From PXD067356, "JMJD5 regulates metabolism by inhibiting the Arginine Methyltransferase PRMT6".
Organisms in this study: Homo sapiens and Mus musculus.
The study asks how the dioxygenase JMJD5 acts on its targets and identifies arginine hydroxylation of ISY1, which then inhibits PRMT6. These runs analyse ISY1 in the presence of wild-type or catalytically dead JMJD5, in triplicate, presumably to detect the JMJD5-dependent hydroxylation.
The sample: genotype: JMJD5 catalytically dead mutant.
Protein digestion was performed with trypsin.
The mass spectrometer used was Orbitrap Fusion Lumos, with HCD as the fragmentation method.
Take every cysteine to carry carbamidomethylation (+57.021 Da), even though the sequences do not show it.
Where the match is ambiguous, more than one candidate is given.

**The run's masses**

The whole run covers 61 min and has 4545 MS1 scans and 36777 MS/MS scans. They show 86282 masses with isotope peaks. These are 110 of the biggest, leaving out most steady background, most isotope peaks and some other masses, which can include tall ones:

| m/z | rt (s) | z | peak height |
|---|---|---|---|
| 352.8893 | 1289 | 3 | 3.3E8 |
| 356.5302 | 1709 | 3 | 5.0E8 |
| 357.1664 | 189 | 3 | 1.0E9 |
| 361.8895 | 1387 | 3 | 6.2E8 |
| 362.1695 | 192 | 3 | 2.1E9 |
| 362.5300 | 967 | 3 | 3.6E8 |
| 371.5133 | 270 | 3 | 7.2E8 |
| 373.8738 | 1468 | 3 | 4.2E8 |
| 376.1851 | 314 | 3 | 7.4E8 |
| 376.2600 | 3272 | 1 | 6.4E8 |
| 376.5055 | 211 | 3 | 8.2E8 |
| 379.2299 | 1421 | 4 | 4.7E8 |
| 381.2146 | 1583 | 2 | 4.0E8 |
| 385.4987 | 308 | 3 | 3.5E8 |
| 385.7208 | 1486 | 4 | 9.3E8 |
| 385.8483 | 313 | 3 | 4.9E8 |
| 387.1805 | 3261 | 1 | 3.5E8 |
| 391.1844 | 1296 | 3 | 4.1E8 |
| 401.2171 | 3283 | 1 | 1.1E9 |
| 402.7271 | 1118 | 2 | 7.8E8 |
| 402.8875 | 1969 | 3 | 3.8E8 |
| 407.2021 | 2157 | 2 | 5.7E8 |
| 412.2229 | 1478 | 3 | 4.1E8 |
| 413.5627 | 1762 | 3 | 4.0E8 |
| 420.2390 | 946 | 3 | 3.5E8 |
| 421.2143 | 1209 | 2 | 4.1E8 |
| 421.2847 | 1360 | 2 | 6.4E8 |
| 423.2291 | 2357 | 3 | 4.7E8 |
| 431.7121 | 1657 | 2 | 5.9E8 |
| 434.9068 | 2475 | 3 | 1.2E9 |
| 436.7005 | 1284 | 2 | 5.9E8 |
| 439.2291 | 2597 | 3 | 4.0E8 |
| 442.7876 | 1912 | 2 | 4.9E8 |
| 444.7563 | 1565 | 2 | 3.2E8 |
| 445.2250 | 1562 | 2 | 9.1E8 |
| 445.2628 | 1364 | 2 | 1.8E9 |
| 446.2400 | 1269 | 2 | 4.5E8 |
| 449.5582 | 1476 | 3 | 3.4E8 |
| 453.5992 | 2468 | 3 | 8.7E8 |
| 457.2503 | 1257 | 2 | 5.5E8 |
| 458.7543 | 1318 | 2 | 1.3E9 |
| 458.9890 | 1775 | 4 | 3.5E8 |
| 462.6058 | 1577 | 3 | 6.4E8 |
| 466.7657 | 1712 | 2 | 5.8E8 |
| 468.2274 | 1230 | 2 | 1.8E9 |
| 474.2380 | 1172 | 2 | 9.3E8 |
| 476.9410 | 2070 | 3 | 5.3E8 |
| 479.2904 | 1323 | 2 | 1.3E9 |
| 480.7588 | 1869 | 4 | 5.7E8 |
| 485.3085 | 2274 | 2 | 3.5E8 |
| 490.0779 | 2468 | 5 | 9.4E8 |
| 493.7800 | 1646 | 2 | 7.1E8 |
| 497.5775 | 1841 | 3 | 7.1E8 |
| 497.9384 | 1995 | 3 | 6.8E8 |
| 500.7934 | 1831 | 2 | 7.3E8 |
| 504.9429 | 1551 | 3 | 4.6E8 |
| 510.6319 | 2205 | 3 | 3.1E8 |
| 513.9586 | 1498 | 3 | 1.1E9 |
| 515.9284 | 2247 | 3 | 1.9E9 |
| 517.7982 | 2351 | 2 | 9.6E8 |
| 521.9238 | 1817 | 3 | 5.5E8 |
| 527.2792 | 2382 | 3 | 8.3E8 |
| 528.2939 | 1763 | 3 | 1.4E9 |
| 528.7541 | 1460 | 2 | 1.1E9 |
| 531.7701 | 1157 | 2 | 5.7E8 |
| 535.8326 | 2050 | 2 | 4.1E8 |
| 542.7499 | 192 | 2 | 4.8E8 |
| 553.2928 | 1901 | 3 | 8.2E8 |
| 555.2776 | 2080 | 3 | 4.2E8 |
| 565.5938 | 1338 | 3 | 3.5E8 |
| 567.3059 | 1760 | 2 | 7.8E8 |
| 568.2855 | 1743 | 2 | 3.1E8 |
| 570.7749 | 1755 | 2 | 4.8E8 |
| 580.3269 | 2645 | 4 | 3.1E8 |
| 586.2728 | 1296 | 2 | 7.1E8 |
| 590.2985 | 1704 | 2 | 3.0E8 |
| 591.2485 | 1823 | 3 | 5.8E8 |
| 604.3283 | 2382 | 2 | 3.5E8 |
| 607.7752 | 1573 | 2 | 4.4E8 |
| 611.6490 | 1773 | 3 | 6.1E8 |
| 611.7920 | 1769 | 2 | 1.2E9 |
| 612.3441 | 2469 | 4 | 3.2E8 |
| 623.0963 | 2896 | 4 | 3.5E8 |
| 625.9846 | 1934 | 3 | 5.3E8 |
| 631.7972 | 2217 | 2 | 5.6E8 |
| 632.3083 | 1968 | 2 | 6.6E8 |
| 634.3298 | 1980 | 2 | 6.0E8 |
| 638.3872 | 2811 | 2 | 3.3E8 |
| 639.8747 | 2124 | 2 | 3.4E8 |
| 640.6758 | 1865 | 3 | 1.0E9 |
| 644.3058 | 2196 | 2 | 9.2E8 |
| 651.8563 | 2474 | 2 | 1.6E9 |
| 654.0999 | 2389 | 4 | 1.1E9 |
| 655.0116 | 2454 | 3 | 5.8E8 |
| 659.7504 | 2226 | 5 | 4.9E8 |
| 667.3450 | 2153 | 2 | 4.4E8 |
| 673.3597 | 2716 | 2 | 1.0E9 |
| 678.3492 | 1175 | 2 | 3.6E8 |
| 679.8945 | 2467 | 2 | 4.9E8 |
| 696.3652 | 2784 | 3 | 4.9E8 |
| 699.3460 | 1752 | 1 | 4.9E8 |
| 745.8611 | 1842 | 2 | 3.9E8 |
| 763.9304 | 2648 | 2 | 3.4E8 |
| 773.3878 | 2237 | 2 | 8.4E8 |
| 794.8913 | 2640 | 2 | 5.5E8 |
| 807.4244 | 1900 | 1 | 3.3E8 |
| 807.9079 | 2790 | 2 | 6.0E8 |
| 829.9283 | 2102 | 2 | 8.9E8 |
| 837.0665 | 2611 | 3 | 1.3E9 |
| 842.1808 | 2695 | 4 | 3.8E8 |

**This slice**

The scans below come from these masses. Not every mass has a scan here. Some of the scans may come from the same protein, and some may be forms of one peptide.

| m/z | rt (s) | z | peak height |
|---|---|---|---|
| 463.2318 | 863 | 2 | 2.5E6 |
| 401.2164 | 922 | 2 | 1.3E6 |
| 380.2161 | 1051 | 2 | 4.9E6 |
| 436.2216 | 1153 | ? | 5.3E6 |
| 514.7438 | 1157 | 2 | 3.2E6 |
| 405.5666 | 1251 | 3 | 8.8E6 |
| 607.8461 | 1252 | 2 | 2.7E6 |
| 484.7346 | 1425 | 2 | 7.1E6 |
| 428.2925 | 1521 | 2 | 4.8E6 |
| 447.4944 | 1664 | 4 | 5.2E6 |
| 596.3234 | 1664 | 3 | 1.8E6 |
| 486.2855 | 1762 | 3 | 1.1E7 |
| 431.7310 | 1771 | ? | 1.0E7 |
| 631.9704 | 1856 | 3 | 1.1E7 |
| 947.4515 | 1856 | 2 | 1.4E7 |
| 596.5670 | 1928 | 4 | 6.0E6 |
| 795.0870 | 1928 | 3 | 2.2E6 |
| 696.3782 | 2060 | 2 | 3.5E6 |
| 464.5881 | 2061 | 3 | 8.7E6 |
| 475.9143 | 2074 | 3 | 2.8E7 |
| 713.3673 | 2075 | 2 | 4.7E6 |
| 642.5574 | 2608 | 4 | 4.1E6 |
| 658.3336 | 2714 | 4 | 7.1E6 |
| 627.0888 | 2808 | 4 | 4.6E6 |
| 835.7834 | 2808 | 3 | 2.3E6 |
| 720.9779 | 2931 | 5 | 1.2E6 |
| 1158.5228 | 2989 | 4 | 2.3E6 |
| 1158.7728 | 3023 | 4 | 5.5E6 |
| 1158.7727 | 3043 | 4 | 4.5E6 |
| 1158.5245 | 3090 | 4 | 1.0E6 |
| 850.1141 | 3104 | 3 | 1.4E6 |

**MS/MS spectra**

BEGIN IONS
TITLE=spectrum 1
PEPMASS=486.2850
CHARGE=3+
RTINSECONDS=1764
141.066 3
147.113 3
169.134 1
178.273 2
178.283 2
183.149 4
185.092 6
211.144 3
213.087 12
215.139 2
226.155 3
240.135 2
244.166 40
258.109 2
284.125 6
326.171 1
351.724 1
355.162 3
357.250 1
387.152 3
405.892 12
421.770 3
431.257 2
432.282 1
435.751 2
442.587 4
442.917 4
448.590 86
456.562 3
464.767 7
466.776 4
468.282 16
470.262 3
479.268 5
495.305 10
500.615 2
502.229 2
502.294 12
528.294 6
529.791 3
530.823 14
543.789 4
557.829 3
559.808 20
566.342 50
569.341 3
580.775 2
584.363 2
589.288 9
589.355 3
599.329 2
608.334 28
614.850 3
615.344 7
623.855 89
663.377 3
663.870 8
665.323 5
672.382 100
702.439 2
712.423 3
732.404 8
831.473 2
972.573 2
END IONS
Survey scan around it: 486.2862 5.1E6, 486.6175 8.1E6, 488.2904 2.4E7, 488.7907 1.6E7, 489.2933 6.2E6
ID: IPDAAFIQAARRK
Probability: 0.99
Lower-ranked matches: none in contention
Ion assignments: y1 = 147.11, y7(2+) = 421.77, y8(2+) = 495.31, y9(2+) = 530.82, y10(2+) = 566.34, y11(2+) = 623.86, y12(2+) = 672.38, y12(3+) = 448.59, b2 = 211.14, b3 = 326.17, y5-17 = 584.36, y6-17 = 712.42, y8-17 = 972.57, y10-17(2+) = 557.83, y11-18(2+) = 614.85, y11-17(2+) = 615.34, y12-18(2+) = 663.38, y12-17(2+) = 663.87, a2 = 183.15, int PD-28 = 185.09, int PD = 213.09, int DAA = 258.11, int PDA = 284.13, int PDAA = 355.16, int PDAAF = 502.23

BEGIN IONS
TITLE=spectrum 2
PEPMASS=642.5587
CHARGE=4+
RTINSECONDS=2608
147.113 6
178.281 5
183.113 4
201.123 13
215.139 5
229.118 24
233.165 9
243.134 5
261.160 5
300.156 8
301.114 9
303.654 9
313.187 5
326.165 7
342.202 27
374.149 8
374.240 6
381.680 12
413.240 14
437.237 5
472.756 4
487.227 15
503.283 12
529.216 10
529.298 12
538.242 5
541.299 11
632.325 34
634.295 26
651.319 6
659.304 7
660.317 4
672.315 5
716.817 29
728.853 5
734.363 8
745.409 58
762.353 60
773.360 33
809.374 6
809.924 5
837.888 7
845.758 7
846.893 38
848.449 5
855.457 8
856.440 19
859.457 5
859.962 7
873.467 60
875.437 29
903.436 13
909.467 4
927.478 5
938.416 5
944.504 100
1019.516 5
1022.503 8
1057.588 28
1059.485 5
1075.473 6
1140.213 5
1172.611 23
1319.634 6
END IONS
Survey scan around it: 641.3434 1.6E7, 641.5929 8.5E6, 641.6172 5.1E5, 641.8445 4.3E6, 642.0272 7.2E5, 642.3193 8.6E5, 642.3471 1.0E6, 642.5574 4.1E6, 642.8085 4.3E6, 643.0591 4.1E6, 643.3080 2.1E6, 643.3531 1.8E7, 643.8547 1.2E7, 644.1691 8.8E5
ID: no reliable match
Some peaks fit a peptide that may have been co-isolated: LDIAQLEENLK, 2+, precursor 643.35. Ions: y1 = 147.11, b2 = 229.12, b3 = 342.20, y3 = 374.24, b4 = 413.24, y4 = 503.28, b5 = 541.30, y5 = 632.33, y6 = 745.41, y7 = 873.47, y8 = 944.50, y9 = 1057.59, y10 = 1172.61

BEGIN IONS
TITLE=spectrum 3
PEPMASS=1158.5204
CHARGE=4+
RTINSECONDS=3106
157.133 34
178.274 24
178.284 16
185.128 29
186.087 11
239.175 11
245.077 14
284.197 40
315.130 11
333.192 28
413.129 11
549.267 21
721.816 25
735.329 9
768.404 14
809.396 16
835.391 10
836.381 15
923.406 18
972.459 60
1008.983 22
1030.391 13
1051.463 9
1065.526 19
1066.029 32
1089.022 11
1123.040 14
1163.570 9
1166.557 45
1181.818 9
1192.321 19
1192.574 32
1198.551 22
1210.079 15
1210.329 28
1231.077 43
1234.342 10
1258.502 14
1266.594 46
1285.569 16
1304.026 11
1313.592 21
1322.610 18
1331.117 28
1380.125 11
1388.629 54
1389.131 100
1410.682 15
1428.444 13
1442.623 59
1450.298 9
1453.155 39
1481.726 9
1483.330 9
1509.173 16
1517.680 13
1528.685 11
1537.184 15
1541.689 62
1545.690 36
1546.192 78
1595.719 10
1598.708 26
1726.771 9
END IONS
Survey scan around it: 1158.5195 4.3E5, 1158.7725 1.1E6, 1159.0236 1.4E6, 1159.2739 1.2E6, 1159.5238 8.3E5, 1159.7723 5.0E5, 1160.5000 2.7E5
ID: ALVLDCHYPEDEVGQEDEAESDIFSIREVSFQSTGESEWK
Probability: 0.99
Lower-ranked matches: none in contention
Ion assignments: y2 = 333.19, y4 = 549.27, y6 = 735.33, y7 = 836.38, y8 = 923.41, y9 = 1051.46, y11 = 1285.57, y14(2+) = 835.39, y17(2+) = 1008.98, y18(2+) = 1065.53, y19(2+) = 1123.04, y20(2+) = 1166.56, y21(2+) = 1231.08, y22(2+) = 1266.59, y23(2+) = 1331.12, y24(2+) = 1388.63, y25(2+) = 1453.16, y27(2+) = 1545.69, b2 = 185.13, b3 = 284.20, b7 = 809.40, b8 = 972.46, b10 = 1198.55, b11 = 1313.59, b12 = 1442.62, b12(2+) = 721.82, b13 = 1541.69, b14 = 1598.71, b15 = 1726.77, y23-17(2+) = 1322.61, y24-17(2+) = 1380.13, y27-17(2+) = 1537.18, a2 = 157.13, int GQ = 186.09, int ED = 245.08, int GQE = 315.13, y18(2+) iso1 = 1066.03, y24(2+) iso1 = 1389.13, y27(2+) iso1 = 1546.19

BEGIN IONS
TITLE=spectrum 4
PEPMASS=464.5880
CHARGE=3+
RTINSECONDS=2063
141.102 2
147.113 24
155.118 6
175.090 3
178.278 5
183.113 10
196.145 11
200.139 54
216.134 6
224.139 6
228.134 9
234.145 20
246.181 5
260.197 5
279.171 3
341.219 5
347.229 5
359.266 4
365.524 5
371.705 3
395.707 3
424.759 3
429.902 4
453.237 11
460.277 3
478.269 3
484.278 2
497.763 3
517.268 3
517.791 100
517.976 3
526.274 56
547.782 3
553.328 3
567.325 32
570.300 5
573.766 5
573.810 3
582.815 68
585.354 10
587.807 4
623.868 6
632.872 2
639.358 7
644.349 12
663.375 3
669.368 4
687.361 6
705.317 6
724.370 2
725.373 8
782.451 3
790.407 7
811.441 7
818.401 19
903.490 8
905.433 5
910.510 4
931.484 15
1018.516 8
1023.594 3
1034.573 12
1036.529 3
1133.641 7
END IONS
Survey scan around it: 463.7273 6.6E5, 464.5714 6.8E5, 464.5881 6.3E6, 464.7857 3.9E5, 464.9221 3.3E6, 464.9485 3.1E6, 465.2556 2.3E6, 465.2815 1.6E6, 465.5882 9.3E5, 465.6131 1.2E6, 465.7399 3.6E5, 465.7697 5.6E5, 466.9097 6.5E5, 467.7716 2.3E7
ID: NLLGTRMQMLSK
Probability: 0.99
Lower-ranked matches: none in contention
Ion assignments: y1 = 147.11, y2 = 234.15, y3 = 347.23, y4 = 478.27, y8(2+) = 497.76, y9(2+) = 526.27, y10(2+) = 582.82, y11(2+) = 639.36, b2 = 228.13, b3 = 341.22, y2-18 = 216.13, y9-18(2+) = 517.27, y10-18(2+) = 573.81, a2 = 200.14

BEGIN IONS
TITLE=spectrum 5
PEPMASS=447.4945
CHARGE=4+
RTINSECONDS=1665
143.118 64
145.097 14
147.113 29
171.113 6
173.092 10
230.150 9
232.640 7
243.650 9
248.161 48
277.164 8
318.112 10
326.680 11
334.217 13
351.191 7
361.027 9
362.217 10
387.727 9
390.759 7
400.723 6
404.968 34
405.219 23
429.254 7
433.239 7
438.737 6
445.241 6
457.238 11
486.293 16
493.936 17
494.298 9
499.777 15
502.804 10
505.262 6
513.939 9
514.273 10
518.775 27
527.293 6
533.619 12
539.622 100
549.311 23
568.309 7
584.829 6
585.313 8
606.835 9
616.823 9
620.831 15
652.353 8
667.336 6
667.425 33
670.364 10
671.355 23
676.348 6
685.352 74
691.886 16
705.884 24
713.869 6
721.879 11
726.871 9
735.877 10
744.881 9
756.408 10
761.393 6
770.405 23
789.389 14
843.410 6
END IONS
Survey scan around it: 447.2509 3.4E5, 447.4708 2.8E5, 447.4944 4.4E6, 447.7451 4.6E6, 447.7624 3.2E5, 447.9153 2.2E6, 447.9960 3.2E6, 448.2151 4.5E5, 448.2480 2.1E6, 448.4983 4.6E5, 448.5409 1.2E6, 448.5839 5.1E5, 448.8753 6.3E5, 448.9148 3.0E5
ID: GLHRTSVFDRLGAETK
Probability: 0.99
Lower-ranked matches: none in contention
Ion assignments: y1 = 147.11, y2 = 248.16, y5 = 505.26, y7(2+) = 387.73, y8(2+) = 445.24, y9(2+) = 518.78, y10(2+) = 568.31, y13(3+) = 493.94, y14(3+) = 539.62, y14(4+) = 404.97, y15(4+) = 433.24, b2 = 171.11, b4(2+) = 232.64, b6 = 652.35, b6(2+) = 326.68, b10(2+) = 585.31, b12(2+) = 670.36, b13(2+) = 705.88, b14(2+) = 770.41, b14(3+) = 513.94, y2-18 = 230.15, b14-18(2+) = 761.39, a2 = 143.12, y14(4+) iso1 = 405.22, b14(3+) iso1 = 514.27

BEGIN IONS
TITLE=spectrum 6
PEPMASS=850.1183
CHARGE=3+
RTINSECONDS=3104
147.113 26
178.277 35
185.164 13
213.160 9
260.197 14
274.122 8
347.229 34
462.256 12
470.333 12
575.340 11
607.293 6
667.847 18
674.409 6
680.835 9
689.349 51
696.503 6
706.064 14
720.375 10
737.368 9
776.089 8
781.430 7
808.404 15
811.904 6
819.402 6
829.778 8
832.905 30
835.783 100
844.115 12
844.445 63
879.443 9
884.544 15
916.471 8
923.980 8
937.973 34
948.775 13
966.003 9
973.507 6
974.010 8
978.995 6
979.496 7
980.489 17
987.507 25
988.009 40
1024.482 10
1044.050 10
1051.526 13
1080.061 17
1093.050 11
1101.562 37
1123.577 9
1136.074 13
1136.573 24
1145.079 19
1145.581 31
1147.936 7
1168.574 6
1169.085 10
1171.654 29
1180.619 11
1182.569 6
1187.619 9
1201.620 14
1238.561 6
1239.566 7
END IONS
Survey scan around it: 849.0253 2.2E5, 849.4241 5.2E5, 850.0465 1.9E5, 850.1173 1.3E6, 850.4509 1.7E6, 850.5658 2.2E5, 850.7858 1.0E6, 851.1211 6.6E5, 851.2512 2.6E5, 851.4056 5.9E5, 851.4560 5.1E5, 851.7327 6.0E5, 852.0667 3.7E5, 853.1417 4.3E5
ID: not identified

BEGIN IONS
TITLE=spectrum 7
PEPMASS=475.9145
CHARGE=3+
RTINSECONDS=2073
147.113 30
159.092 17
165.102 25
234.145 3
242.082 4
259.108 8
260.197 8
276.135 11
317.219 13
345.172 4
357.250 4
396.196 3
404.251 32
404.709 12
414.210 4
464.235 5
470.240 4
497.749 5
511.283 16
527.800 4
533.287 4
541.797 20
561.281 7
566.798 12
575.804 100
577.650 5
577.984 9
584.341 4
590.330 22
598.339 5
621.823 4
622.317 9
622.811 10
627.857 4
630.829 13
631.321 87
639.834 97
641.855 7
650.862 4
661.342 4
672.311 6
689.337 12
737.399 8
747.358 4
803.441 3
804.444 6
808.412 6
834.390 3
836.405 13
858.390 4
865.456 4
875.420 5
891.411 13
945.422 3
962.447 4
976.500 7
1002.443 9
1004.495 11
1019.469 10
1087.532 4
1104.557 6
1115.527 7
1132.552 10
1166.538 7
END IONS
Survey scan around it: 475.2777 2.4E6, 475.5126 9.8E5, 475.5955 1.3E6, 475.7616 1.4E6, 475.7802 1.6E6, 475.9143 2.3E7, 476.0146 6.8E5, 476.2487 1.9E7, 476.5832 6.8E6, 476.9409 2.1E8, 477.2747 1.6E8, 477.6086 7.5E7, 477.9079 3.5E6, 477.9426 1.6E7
ID: FQERQFWSGLK
Probability: 0.99
Lower-ranked matches: none in contention
Ion assignments: y1 = 147.11, y2 = 260.20, y3 = 317.22, y4 = 404.25, y5 = 590.33, y6 = 737.40, y7 = 865.46, y8(2+) = 511.28, y9(2+) = 575.80, y10(2+) = 639.83, b2 = 276.14, b4 = 561.28, b5 = 689.34, b5(2+) = 345.17, b6 = 836.41, b9 = 1166.54, y9-18(2+) = 566.80, y10-18(2+) = 630.83, b2-17 = 259.11, b5-17 = 672.31, a4 = 533.29, a5 = 661.34, a6 = 808.41, p-17(3+) = 470.24, int QER-18 = 396.20, int QER = 414.21, imm(W) = 159.09

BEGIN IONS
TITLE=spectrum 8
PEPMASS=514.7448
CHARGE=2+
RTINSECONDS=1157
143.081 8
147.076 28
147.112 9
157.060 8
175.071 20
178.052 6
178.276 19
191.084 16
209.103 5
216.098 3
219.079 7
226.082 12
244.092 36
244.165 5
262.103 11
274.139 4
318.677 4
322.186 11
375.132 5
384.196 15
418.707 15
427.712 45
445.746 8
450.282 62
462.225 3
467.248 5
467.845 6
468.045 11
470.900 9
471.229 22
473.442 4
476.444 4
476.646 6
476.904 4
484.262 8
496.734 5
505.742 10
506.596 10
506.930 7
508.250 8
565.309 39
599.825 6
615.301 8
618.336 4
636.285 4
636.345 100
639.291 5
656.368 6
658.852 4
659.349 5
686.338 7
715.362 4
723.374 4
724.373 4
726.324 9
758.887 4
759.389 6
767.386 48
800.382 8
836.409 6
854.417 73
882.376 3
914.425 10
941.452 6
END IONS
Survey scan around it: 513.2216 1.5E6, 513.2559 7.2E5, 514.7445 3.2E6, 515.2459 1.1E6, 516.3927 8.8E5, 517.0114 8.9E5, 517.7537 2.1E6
ID: SSSMADFRK
Probability: 0.99
Lower-ranked matches: none in contention
Ion assignments: y1 = 147.11, y3 = 450.28, y4 = 565.31, y5 = 636.35, y5(2+) = 318.68, y6 = 767.39, y6(2+) = 384.20, y7 = 854.42, y7(2+) = 427.71, y8 = 941.45, y8(2+) = 471.23, b2 = 175.07, b3 = 262.10, b8 = 882.38, y5-18 = 618.34, y7-18 = 836.41, y7-18(2+) = 418.71, y8-18(2+) = 462.23, b2-18 = 157.06, b3-18 = 244.09, b4-18 = 375.13, a2 = 147.08, p-18(2+) = 505.74, int SM-28 = 191.08, int SM = 219.08

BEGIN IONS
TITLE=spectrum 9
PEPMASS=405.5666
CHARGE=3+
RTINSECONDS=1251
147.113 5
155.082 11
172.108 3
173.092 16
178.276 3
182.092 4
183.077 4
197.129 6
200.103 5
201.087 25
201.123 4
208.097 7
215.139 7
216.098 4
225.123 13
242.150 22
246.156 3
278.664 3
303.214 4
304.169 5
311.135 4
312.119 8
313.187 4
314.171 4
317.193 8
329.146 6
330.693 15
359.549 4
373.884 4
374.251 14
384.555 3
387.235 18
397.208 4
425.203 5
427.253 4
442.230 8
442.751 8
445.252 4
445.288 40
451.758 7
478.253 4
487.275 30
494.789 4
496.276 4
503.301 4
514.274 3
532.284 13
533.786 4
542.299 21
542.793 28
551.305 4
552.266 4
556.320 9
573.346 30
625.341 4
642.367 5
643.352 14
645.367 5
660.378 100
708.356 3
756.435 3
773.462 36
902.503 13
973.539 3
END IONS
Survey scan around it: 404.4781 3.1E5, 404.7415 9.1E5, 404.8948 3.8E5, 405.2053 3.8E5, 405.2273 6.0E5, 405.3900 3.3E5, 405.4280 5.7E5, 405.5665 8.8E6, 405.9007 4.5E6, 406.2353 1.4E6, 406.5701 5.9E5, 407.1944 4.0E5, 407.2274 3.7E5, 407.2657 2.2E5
ID: LQAEISQAARK
Probability: 0.99
Lower-ranked matches: none in contention
Ion assignments: y1 = 147.11, y2 = 303.21, y3 = 374.25, y4 = 445.29, y5 = 573.35, y6 = 660.38, y6(2+) = 330.69, y7 = 773.46, y7(2+) = 387.24, y8 = 902.50, y8(2+) = 451.76, y9 = 973.54, y9(2+) = 487.28, y10(2+) = 551.31, b2 = 242.15, b3 = 313.19, b4 = 442.23, y5-17 = 556.32, y5-17(2+) = 278.66, y6-18 = 642.37, y6-17 = 643.35, y7-17 = 756.44, y8-18(2+) = 442.75, y10-18(2+) = 542.30, y10-17(2+) = 542.79, b2-17 = 225.12, b4-17 = 425.20, int QA-28 = 172.11, int AE-28 = 173.09, int AE-18 = 183.08, int QA = 200.10, int AE = 201.09, int IS = 201.12, int SQ = 216.10, int QAE-18 = 311.14, int AEI = 314.17, int QAE = 329.15

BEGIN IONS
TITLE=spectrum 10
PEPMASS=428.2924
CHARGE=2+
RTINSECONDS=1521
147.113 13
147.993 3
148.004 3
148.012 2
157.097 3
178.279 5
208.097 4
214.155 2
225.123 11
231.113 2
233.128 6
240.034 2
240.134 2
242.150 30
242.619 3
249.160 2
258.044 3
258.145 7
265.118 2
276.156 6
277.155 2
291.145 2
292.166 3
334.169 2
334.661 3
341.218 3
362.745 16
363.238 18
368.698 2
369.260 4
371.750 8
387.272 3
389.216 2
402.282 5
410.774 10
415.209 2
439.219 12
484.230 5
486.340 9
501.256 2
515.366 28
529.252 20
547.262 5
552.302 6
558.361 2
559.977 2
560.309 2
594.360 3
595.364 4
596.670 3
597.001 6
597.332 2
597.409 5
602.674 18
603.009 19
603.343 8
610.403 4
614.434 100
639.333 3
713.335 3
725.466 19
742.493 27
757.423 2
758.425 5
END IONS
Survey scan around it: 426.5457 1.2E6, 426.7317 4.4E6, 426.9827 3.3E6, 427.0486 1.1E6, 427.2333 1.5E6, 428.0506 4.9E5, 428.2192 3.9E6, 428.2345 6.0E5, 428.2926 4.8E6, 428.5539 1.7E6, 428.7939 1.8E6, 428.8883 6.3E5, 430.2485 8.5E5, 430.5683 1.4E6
ID: LQVLRVK
Probability: 0.99
Lower-ranked matches: none in contention
Ion assignments: y1 = 147.11, y3 = 402.28, y4 = 515.37, y5 = 614.43, y6 = 742.49, y6(2+) = 371.75, b2 = 242.15, b3 = 341.22, b5 = 610.40, y5-17 = 597.41, y6-17 = 725.47, y6-17(2+) = 363.24, b2-17 = 225.12, a2 = 214.16, int VLR = 369.26
Another precursor seems to contribute: EFRNPSIYEK, 3+, precursor 428.22. Ions: y2 = 276.16, y3 = 439.22, b4 = 547.26, y4 = 552.30, y5 = 639.33

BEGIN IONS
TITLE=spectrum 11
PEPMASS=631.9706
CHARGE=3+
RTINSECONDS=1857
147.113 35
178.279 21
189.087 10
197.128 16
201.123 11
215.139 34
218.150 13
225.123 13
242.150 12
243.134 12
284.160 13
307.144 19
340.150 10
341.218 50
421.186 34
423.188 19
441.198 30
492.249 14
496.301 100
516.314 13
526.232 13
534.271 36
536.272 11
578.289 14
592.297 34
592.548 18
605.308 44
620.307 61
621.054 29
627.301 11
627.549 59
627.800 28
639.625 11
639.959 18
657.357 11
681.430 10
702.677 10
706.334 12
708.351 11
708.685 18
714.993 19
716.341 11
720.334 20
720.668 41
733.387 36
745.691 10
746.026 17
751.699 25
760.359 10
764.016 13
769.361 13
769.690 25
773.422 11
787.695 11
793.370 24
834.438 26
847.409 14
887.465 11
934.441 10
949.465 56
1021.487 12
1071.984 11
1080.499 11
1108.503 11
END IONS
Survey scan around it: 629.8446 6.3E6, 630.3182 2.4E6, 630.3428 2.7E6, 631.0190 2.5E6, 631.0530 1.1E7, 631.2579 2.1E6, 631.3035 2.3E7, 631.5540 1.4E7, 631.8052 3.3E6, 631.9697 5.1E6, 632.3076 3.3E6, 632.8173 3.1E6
ID: STIQNLESSSNQALNCK
Probability: 0.99
Lower-ranked matches: none in contention
Ion assignments: y1 = 147.11, y2 = 307.14, y3 = 421.19, y4 = 534.27, y5 = 605.31, y7 = 847.41, y8 = 934.44, y10 = 1108.50, b2 = 189.09, b6 = 657.36, y6-17 = 716.34, b3-18 = 284.16

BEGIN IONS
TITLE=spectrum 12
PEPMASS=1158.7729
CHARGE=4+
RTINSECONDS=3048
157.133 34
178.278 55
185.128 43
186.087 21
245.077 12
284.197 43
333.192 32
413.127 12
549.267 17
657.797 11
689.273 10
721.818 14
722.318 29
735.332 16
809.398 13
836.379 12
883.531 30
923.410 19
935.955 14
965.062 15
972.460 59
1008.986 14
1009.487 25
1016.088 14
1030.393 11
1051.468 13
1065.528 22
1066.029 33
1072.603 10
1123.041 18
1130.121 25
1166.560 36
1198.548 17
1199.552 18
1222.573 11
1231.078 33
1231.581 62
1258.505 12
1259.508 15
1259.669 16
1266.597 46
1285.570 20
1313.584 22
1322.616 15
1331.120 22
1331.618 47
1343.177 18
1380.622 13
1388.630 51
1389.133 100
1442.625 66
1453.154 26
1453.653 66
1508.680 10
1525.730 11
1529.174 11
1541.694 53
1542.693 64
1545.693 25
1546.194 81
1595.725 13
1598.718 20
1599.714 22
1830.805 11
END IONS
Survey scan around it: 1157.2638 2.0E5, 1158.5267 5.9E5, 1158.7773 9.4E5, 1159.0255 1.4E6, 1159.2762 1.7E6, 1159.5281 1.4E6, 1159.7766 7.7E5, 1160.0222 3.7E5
ID: ALVLDCHYPEDEVGQEDEAESDIFSIREVSFQSTGESEWK with an M+1 precursor
Probability: 0.90
Lower-ranked matches: none in contention
Ion assignments: y2 = 333.19, y4 = 549.27, y6 = 735.33, y7 = 836.38, y8 = 923.41, y9 = 1051.47, y11 = 1285.57, y17(2+) = 1008.99, y18(2+) = 1065.53, y19(2+) = 1123.04, y20(2+) = 1166.56, y21(2+) = 1231.08, y22(2+) = 1266.60, y23(2+) = 1331.12, y24(2+) = 1388.63, y25(2+) = 1453.15, y27(2+) = 1545.69, b2 = 185.13, b3 = 284.20, b7 = 809.40, b8 = 972.46, b10 = 1198.55, b11 = 1313.58, b12 = 1442.63, b12(2+) = 721.82, b13 = 1541.69, b14 = 1598.72, y21-17(2+) = 1222.57, y23-17(2+) = 1322.62, y26-17(2+) = 1508.68, a2 = 157.13, int GQ = 186.09, int ED = 245.08, b12(2+) iso1 = 722.32, y17(2+) iso1 = 1009.49, y18(2+) iso1 = 1066.03, b10 iso1 = 1199.55, y21(2+) iso1 = 1231.58, y23(2+) iso1 = 1331.62, y24(2+) iso1 = 1389.13, y25(2+) iso1 = 1453.65, b13 iso1 = 1542.69, y27(2+) iso1 = 1546.19, b14 iso1 = 1599.71

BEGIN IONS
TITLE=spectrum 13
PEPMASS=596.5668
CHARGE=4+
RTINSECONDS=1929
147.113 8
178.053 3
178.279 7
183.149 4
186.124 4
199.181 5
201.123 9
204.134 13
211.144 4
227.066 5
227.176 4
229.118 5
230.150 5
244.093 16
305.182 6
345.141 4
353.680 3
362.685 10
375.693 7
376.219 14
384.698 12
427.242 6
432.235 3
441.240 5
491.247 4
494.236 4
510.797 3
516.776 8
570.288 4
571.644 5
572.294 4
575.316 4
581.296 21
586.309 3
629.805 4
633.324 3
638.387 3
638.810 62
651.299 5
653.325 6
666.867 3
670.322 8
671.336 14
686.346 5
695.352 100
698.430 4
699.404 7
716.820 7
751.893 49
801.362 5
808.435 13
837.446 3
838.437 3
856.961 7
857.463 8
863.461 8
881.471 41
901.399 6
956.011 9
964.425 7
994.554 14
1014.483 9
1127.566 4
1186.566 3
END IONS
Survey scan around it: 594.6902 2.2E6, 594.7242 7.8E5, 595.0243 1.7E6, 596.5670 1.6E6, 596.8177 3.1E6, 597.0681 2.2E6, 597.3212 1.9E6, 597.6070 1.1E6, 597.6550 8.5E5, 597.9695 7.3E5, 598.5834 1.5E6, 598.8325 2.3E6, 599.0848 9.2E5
ID: DQTKPTPLILDEQGRTVDATGK
Probability: 0.99
Lower-ranked matches: none in contention
Ion assignments: y1 = 147.11, y2 = 204.13, y3 = 305.18, y4 = 376.22, y5 = 491.25, y10(2+) = 516.78, y11(2+) = 581.30, y12(2+) = 638.81, y13(2+) = 695.35, y14(2+) = 751.89, y15(2+) = 808.44, y16(2+) = 856.96, y16(3+) = 571.64, y18(2+) = 956.01, b2 = 244.09, b3 = 345.14, b5 = 570.29, b6 = 671.34, b7(2+) = 384.70, b8 = 881.47, b8(2+) = 441.24, b9 = 994.55, y2-18 = 186.12, y12-18(2+) = 629.81, y13-18(2+) = 686.35, b2-17 = 227.07, b6-18 = 653.33, b7-18(2+) = 375.69, b8-18 = 863.46, b8-18(2+) = 432.24, b15-17(2+) = 838.44, int PL-28 = 183.15, int LI-28 = 199.18, int TV = 201.12, int PL = 211.14, int LI = 227.18, int LD = 229.12, int TK = 230.15, y16(2+) iso1 = 857.46

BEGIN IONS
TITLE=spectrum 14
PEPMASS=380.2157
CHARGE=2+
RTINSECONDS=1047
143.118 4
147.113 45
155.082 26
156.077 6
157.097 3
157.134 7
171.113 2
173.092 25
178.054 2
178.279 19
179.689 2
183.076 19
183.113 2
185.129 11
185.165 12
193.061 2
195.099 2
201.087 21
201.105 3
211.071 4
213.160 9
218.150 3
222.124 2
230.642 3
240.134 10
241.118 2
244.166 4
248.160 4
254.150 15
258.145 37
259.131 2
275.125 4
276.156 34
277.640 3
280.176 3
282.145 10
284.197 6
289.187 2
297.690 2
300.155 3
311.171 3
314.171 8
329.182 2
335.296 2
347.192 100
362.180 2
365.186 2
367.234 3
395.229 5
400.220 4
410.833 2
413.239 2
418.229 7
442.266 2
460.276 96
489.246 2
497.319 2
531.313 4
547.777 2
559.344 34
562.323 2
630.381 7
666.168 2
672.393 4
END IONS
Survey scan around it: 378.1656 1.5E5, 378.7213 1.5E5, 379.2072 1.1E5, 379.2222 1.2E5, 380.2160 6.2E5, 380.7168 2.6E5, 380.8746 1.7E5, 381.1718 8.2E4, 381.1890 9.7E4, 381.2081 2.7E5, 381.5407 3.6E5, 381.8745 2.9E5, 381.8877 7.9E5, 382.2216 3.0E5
ID: EAVLAEK
Probability: 0.98
Lower-ranked matches: none in contention
Ion assignments: y1 = 147.11, y2 = 276.16, y3 = 347.19, y4 = 460.28, y4(2+) = 230.64, y5 = 559.34, y5(2+) = 280.18, y6 = 630.38, b2 = 201.09, b3 = 300.16, b4 = 413.24, y2-18 = 258.15, y2-17 = 259.13, y3-18 = 329.18, y4-18 = 442.27, b2-18 = 183.08, b3-18 = 282.15, b4-18 = 395.23, a2 = 173.09, int AV-28 = 143.12, int LA-28 = 157.13, int AV = 171.11, int LA = 185.13, int VL-28 = 185.17, int VL = 213.16, int AVL = 284.20, int LAE = 314.17

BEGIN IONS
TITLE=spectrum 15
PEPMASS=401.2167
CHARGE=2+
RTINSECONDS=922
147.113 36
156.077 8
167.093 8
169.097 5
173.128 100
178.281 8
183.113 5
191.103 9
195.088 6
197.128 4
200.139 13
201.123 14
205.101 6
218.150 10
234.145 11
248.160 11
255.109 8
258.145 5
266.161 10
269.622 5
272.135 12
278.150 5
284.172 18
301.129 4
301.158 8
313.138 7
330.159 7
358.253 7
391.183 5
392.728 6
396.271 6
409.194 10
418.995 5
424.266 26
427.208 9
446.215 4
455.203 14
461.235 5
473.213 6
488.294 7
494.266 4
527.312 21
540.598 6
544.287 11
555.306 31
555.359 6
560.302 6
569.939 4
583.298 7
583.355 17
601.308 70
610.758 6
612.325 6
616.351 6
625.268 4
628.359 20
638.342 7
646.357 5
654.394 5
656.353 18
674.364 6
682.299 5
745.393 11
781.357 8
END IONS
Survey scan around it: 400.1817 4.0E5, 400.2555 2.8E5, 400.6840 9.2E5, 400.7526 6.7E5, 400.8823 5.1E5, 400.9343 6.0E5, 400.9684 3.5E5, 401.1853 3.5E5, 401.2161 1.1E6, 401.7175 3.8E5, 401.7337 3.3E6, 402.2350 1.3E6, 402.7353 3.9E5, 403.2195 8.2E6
ID: SLGPYHK
Probability: 0.90
Lower-ranked matches: none in contention
Ion assignments: y1 = 147.11, y2 = 284.17, y4 = 544.29, y5 = 601.31, y5(2+) = 301.16, b2 = 201.12, b3 = 258.15, y2-18 = 266.16, b2-18 = 183.11, a2 = 173.13, int GPYH = 455.20
Another precursor seems to contribute: DRHESVGHGEDFSK, 4+, precursor 400.68. Ions: y2 = 234.15, b2 = 272.14, b3 = 409.19, b5 = 625.27, y6 = 682.30, b7 = 781.36

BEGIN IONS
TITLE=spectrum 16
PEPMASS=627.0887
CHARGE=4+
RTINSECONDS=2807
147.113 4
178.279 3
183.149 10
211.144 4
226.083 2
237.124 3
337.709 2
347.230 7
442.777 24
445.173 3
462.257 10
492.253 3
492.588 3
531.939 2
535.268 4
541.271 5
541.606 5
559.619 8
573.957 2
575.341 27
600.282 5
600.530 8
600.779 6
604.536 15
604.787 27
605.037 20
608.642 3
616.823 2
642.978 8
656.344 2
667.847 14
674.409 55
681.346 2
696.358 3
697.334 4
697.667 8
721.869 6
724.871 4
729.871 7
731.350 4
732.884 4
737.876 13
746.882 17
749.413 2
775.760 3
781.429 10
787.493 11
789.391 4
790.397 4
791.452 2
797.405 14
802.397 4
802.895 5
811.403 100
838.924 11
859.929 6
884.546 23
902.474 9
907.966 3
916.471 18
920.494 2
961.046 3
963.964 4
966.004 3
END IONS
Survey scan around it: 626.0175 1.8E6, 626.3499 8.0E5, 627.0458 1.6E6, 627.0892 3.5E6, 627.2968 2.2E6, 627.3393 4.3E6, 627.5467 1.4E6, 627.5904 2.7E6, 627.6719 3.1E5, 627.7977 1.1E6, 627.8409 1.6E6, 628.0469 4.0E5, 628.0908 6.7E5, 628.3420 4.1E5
ID: YPESRIGRLFDGTEPIVLDSLK
Probability: 0.99
Lower-ranked matches: none in contention
Ion assignments: y1 = 147.11, y3 = 347.23, y4 = 462.26, y5 = 575.34, y6 = 674.41, y6(2+) = 337.71, y7 = 787.49, y8 = 884.55, y8(2+) = 442.78, y21(3+) = 781.43, b11(2+) = 667.85, b12(2+) = 696.36, b13(2+) = 746.88, b14(2+) = 811.40, b14(3+) = 541.27, b15(2+) = 859.93, b16(2+) = 916.47, b17(2+) = 966.00, b13-18(2+) = 737.88, b14-18(2+) = 802.40, b14-17(2+) = 802.90, b16-17(2+) = 907.97, int PI-28 = 183.15, int PI = 211.14, b14(3+) iso1 = 541.61

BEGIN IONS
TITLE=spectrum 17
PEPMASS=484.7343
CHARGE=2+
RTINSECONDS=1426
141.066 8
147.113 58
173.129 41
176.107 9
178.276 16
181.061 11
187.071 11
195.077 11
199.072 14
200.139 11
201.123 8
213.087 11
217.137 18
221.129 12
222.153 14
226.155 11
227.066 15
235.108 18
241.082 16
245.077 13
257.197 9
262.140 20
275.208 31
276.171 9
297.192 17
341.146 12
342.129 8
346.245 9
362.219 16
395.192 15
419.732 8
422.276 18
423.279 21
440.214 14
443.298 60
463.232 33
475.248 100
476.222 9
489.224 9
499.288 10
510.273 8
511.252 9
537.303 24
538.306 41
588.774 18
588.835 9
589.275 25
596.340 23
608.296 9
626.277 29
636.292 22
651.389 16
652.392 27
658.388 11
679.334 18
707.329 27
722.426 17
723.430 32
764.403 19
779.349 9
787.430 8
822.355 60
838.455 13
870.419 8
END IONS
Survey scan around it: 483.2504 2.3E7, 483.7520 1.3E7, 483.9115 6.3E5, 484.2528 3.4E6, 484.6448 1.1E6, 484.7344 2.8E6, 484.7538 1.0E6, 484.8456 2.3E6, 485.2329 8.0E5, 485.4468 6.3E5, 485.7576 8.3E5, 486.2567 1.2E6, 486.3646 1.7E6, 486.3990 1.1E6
ID: [Carbamyl]-MRGTFADK
Probability: 0.55
Lower-ranked matches: none in contention
Ion assignments: y1 = 147.11, y2 = 262.14, b4 = 489.22, b5 = 636.29, b6 = 707.33, b7 = 822.36, a5 = 608.30, a6 = 679.33, p-17(2+) = 476.22

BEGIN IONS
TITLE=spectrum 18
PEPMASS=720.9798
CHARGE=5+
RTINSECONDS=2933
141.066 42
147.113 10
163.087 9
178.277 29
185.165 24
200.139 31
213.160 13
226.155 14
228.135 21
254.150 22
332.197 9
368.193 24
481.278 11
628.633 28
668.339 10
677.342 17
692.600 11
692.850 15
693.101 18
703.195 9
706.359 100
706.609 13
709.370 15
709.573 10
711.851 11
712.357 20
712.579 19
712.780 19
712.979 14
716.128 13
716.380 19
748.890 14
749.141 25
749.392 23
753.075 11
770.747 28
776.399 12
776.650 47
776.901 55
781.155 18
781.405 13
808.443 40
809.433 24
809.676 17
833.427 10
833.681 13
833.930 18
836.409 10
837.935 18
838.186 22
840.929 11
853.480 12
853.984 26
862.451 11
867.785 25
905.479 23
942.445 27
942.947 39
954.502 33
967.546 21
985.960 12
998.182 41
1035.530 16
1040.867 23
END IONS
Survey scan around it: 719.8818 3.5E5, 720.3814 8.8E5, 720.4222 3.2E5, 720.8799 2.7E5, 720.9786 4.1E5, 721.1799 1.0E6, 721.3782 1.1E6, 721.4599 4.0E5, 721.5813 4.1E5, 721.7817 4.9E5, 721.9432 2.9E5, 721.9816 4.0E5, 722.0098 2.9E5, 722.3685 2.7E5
ID: unassigned

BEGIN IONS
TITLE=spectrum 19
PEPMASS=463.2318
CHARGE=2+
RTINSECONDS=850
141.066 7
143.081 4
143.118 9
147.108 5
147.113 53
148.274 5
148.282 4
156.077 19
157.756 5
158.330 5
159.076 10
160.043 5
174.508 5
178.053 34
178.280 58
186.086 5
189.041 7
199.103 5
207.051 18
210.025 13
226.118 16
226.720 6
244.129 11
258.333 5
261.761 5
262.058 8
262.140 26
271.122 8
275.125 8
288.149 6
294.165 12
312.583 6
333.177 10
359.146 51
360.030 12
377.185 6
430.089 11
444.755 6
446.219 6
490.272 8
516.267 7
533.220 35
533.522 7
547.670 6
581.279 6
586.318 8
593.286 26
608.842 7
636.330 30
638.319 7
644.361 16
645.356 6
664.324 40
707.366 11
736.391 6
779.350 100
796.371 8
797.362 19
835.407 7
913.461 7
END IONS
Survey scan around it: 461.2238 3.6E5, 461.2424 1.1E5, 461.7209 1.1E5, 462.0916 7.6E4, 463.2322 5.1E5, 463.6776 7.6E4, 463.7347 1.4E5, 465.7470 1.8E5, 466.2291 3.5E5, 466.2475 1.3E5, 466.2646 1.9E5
ID: MRGTFADK
Probability: 0.99
Lower-ranked matches: none in contention
Ion assignments: y1 = 147.11, y2 = 262.14, y3 = 333.18, y6 = 638.32, b2 = 288.15, b4 = 446.22, b5 = 593.29, b6 = 664.32, b7 = 779.35, y2-18 = 244.13, b2-17 = 271.12, a6 = 636.33, int GTFA = 377.19

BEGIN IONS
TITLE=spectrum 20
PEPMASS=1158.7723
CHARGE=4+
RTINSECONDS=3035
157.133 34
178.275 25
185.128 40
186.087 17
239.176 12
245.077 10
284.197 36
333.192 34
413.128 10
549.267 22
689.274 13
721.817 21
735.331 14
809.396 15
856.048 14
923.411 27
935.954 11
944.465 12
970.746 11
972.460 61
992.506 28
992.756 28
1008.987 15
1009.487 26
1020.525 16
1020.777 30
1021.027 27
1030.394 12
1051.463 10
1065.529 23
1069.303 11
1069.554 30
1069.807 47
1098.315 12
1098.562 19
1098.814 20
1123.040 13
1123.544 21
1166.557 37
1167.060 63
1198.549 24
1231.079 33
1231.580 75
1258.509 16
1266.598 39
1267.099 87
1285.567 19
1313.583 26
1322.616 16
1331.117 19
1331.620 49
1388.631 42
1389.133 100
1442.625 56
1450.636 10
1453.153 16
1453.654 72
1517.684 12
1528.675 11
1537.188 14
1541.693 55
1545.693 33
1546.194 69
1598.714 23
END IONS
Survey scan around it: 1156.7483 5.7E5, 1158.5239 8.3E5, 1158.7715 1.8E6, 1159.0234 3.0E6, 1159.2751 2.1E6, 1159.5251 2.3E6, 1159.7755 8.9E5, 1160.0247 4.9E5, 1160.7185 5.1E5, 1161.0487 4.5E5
ID: ALVLDCHYPEDEVGQEDEAESDIFSIREVSFQSTGESEWK with an M+1 precursor
Probability: 0.90
Lower-ranked matches: none in contention
Ion assignments: y2 = 333.19, y4 = 549.27, y6 = 735.33, y8 = 923.41, y9 = 1051.46, y11 = 1285.57, y17(2+) = 1008.99, y18(2+) = 1065.53, y19(2+) = 1123.04, y20(2+) = 1166.56, y21(2+) = 1231.08, y22(2+) = 1266.60, y23(2+) = 1331.12, y24(2+) = 1388.63, y25(2+) = 1453.15, y27(2+) = 1545.69, b2 = 185.13, b3 = 284.20, b7 = 809.40, b8 = 972.46, b10 = 1198.55, b11 = 1313.58, b12 = 1442.63, b12(2+) = 721.82, b13 = 1541.69, b14 = 1598.71, y23-17(2+) = 1322.62, y27-17(2+) = 1537.19, a2 = 157.13, a8 = 944.47, int GQ = 186.09, int ED = 245.08, y17(2+) iso1 = 1009.49, y19(2+) iso1 = 1123.54, y20(2+) iso1 = 1167.06, y21(2+) iso1 = 1231.58, y22(2+) iso1 = 1267.10, y23(2+) iso1 = 1331.62, y24(2+) iso1 = 1389.13, y25(2+) iso1 = 1453.65, y27(2+) iso1 = 1546.19

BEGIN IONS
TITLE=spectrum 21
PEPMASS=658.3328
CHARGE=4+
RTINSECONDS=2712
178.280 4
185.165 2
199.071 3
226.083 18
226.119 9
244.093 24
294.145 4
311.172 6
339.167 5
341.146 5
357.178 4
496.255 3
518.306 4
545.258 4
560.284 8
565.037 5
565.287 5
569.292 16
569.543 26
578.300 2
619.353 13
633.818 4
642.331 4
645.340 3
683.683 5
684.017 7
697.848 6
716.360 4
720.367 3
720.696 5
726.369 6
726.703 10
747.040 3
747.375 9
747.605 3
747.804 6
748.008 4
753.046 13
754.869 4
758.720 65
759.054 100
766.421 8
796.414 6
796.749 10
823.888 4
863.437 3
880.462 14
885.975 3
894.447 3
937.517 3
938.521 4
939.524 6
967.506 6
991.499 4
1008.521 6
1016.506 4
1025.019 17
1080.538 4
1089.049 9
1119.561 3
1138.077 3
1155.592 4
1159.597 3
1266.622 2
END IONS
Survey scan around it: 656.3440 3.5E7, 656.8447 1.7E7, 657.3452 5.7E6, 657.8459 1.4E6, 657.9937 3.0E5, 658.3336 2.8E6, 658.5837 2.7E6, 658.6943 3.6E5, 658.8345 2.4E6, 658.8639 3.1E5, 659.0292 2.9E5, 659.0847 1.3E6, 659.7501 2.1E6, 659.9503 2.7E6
ID: ENLPQDYARIFQFQNFTNTRK
Probability: 0.99
Lower-ranked matches: none in contention
Ion assignments: y4 = 518.31, y5 = 619.35, y6 = 766.42, y7 = 880.46, y8 = 1008.52, y9 = 1155.59, y9(2+) = 578.30, y10(2+) = 642.33, y14(2+) = 885.98, y15(2+) = 967.51, y15(3+) = 645.34, y16(2+) = 1025.02, y16(3+) = 683.68, y17(2+) = 1089.05, y17(3+) = 726.37, y18(3+) = 758.72, y19(3+) = 796.41, b2 = 244.09, b3 = 357.18, y7-17 = 863.44, y8-17 = 991.50, y8-17(2+) = 496.26, y9-18(2+) = 569.29, y10-17 = 1266.62, y10-17(2+) = 633.82, y16-17(2+) = 1016.51, y17-17(2+) = 1080.54, b2-18 = 226.08, b3-18 = 339.17, int PQ = 226.12, int PQD = 341.15, y16(3+) iso1 = 684.02, y17(3+) iso1 = 726.70, y18(3+) iso1 = 759.05, y19(3+) iso1 = 796.75

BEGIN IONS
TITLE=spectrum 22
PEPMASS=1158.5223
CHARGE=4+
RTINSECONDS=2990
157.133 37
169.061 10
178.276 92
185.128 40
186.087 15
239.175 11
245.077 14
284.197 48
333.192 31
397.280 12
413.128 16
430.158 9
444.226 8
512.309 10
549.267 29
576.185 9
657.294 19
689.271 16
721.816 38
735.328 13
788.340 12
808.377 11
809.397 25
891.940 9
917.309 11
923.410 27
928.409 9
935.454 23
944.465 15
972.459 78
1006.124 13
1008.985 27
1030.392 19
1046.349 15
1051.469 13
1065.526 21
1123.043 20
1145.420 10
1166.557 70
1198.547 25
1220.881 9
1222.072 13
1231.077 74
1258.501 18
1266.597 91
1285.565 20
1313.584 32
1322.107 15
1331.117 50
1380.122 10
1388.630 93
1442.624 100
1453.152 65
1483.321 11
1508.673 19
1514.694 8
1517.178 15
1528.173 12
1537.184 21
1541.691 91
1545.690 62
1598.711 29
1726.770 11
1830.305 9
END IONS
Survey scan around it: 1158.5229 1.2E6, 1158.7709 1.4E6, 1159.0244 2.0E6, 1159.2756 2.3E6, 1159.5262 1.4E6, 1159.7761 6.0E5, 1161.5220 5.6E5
The same precursor as scan 3, but 2 min earlier. Recurring here: scan 3's y19(2+), y20(2+), y21(2+), y22(2+), y23(2+), y24(2+), y25(2+) and y27(2+).
ID: ALVLDCHYPEDEVGQEDEAESDIFSIREVSFQSTGESEWK
Probability: 0.99
Lower-ranked matches: none in contention
Ion assignments: y2 = 333.19, y4 = 549.27, y6 = 735.33, y8 = 923.41, y9 = 1051.47, y11 = 1285.57, y15(2+) = 891.94, y16(2+) = 935.45, y17(2+) = 1008.99, y18(2+) = 1065.53, y19(2+) = 1123.04, y20(2+) = 1166.56, y21(2+) = 1231.08, y22(2+) = 1266.60, y23(2+) = 1331.12, y24(2+) = 1388.63, y25(2+) = 1453.15, y26(2+) = 1517.18, y27(2+) = 1545.69, y32(2+) = 1830.31, b2 = 185.13, b3 = 284.20, b4 = 397.28, b5 = 512.31, b7 = 809.40, b8 = 972.46, b10 = 1198.55, b11 = 1313.58, b11(2+) = 657.29, b12 = 1442.62, b12(2+) = 721.82, b13 = 1541.69, b14 = 1598.71, b15 = 1726.77, b16(2+) = 928.41, y3-18 = 444.23, y21-18(2+) = 1222.07, y23-18(2+) = 1322.11, y24-17(2+) = 1380.12, y26-17(2+) = 1508.67, y27-17(2+) = 1537.18, a2 = 157.13, a8 = 944.47, int GQ = 186.09, int ED = 245.08, int GQED = 430.16, int DCHY = 576.19

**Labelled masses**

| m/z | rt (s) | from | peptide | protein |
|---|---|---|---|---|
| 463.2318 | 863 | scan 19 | MRGTFADK | SNRPB2 |
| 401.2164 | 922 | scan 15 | SLGPYHK | Kctd1 |
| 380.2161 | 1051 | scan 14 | EAVLAEK | TSR1 |
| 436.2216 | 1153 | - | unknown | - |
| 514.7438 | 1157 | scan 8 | SSSMADFRK | SIRT5 |
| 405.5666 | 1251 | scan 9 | LQAEISQAARK | PRPF3 |
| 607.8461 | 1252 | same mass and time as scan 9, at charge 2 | LQAEISQAARK | PRPF3 |
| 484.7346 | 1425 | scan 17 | [Carbamyl]-MRGTFADK (uncertain) | SNRPB2, if the peptide is right |
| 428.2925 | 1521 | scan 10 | LQVLRVK | AFG2A |
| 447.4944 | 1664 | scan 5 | GLHRTSVFDRLGAETK | C19orf47 |
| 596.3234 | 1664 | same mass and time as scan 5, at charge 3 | GLHRTSVFDRLGAETK | C19orf47 |
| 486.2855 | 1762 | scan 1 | IPDAAFIQAARRK | GCFC2 |
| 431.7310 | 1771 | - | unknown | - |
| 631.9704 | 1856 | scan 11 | STIQNLESSSNQALNCK | GCFC2 |
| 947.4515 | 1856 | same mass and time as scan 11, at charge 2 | STIQNLESSSNQALNCK | GCFC2 |
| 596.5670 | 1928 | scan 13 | DQTKPTPLILDEQGRTVDATGK | PRPF3 |
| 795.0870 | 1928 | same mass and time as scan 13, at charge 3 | DQTKPTPLILDEQGRTVDATGK | PRPF3 |
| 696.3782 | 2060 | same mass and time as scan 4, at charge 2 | NLLGTRMQMLSK | Kctd1 |
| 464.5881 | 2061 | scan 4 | NLLGTRMQMLSK | Kctd1 |
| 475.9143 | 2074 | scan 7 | FQERQFWSGLK | GCFC2 |
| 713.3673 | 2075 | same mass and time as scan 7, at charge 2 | FQERQFWSGLK | GCFC2 |
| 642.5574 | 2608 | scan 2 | unknown | - |
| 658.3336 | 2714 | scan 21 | ENLPQDYARIFQFQNFTNTRK | TSR1 |
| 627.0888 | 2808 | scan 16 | YPESRIGRLFDGTEPIVLDSLK | Kctd1 |
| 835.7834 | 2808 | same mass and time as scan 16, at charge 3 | YPESRIGRLFDGTEPIVLDSLK | Kctd1 |
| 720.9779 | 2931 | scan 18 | unknown | - |
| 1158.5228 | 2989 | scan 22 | ALVLDCHYPEDEVGQEDEAESDIFSIREVSFQSTGESEWK | C1QBP |
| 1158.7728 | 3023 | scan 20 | ALVLDCHYPEDEVGQEDEAESDIFSIREVSFQSTGESEWK with an M+1 precursor | C1QBP |
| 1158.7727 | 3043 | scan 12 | ALVLDCHYPEDEVGQEDEAESDIFSIREVSFQSTGESEWK with an M+1 precursor | C1QBP |
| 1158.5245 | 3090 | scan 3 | ALVLDCHYPEDEVGQEDEAESDIFSIREVSFQSTGESEWK | C1QBP |
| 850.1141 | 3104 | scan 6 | unknown | - |

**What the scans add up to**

- Scans 1, 7 and 11: 3 peptides of Intron Large complex component GCFC2 (GCFC2, P16383). These scans cover residues 134-146, 305-321 and 642-652 of its 781 residues.
- Scans 4, 15 and 16: 3 peptides of Potassium channel tetramerisation domain containing 1 (Kctd1, E9Q6T9, Mus musculus). These scans cover residues 345-351, 424-435 and 655-676 of its 861 residues.
- Scans 9 and 13: 2 peptides of U4/U6 small nuclear ribonucleoprotein Prp3 (PRPF3, O43395). These scans cover residues 249-270 and 351-361 of its 683 residues.
- Scans 14 and 21: 2 peptides of Pre-rRNA-processing protein TSR1 homolog (TSR1, Q2NL82). These scans cover residues 66-72 and 518-538 of its 804 residues.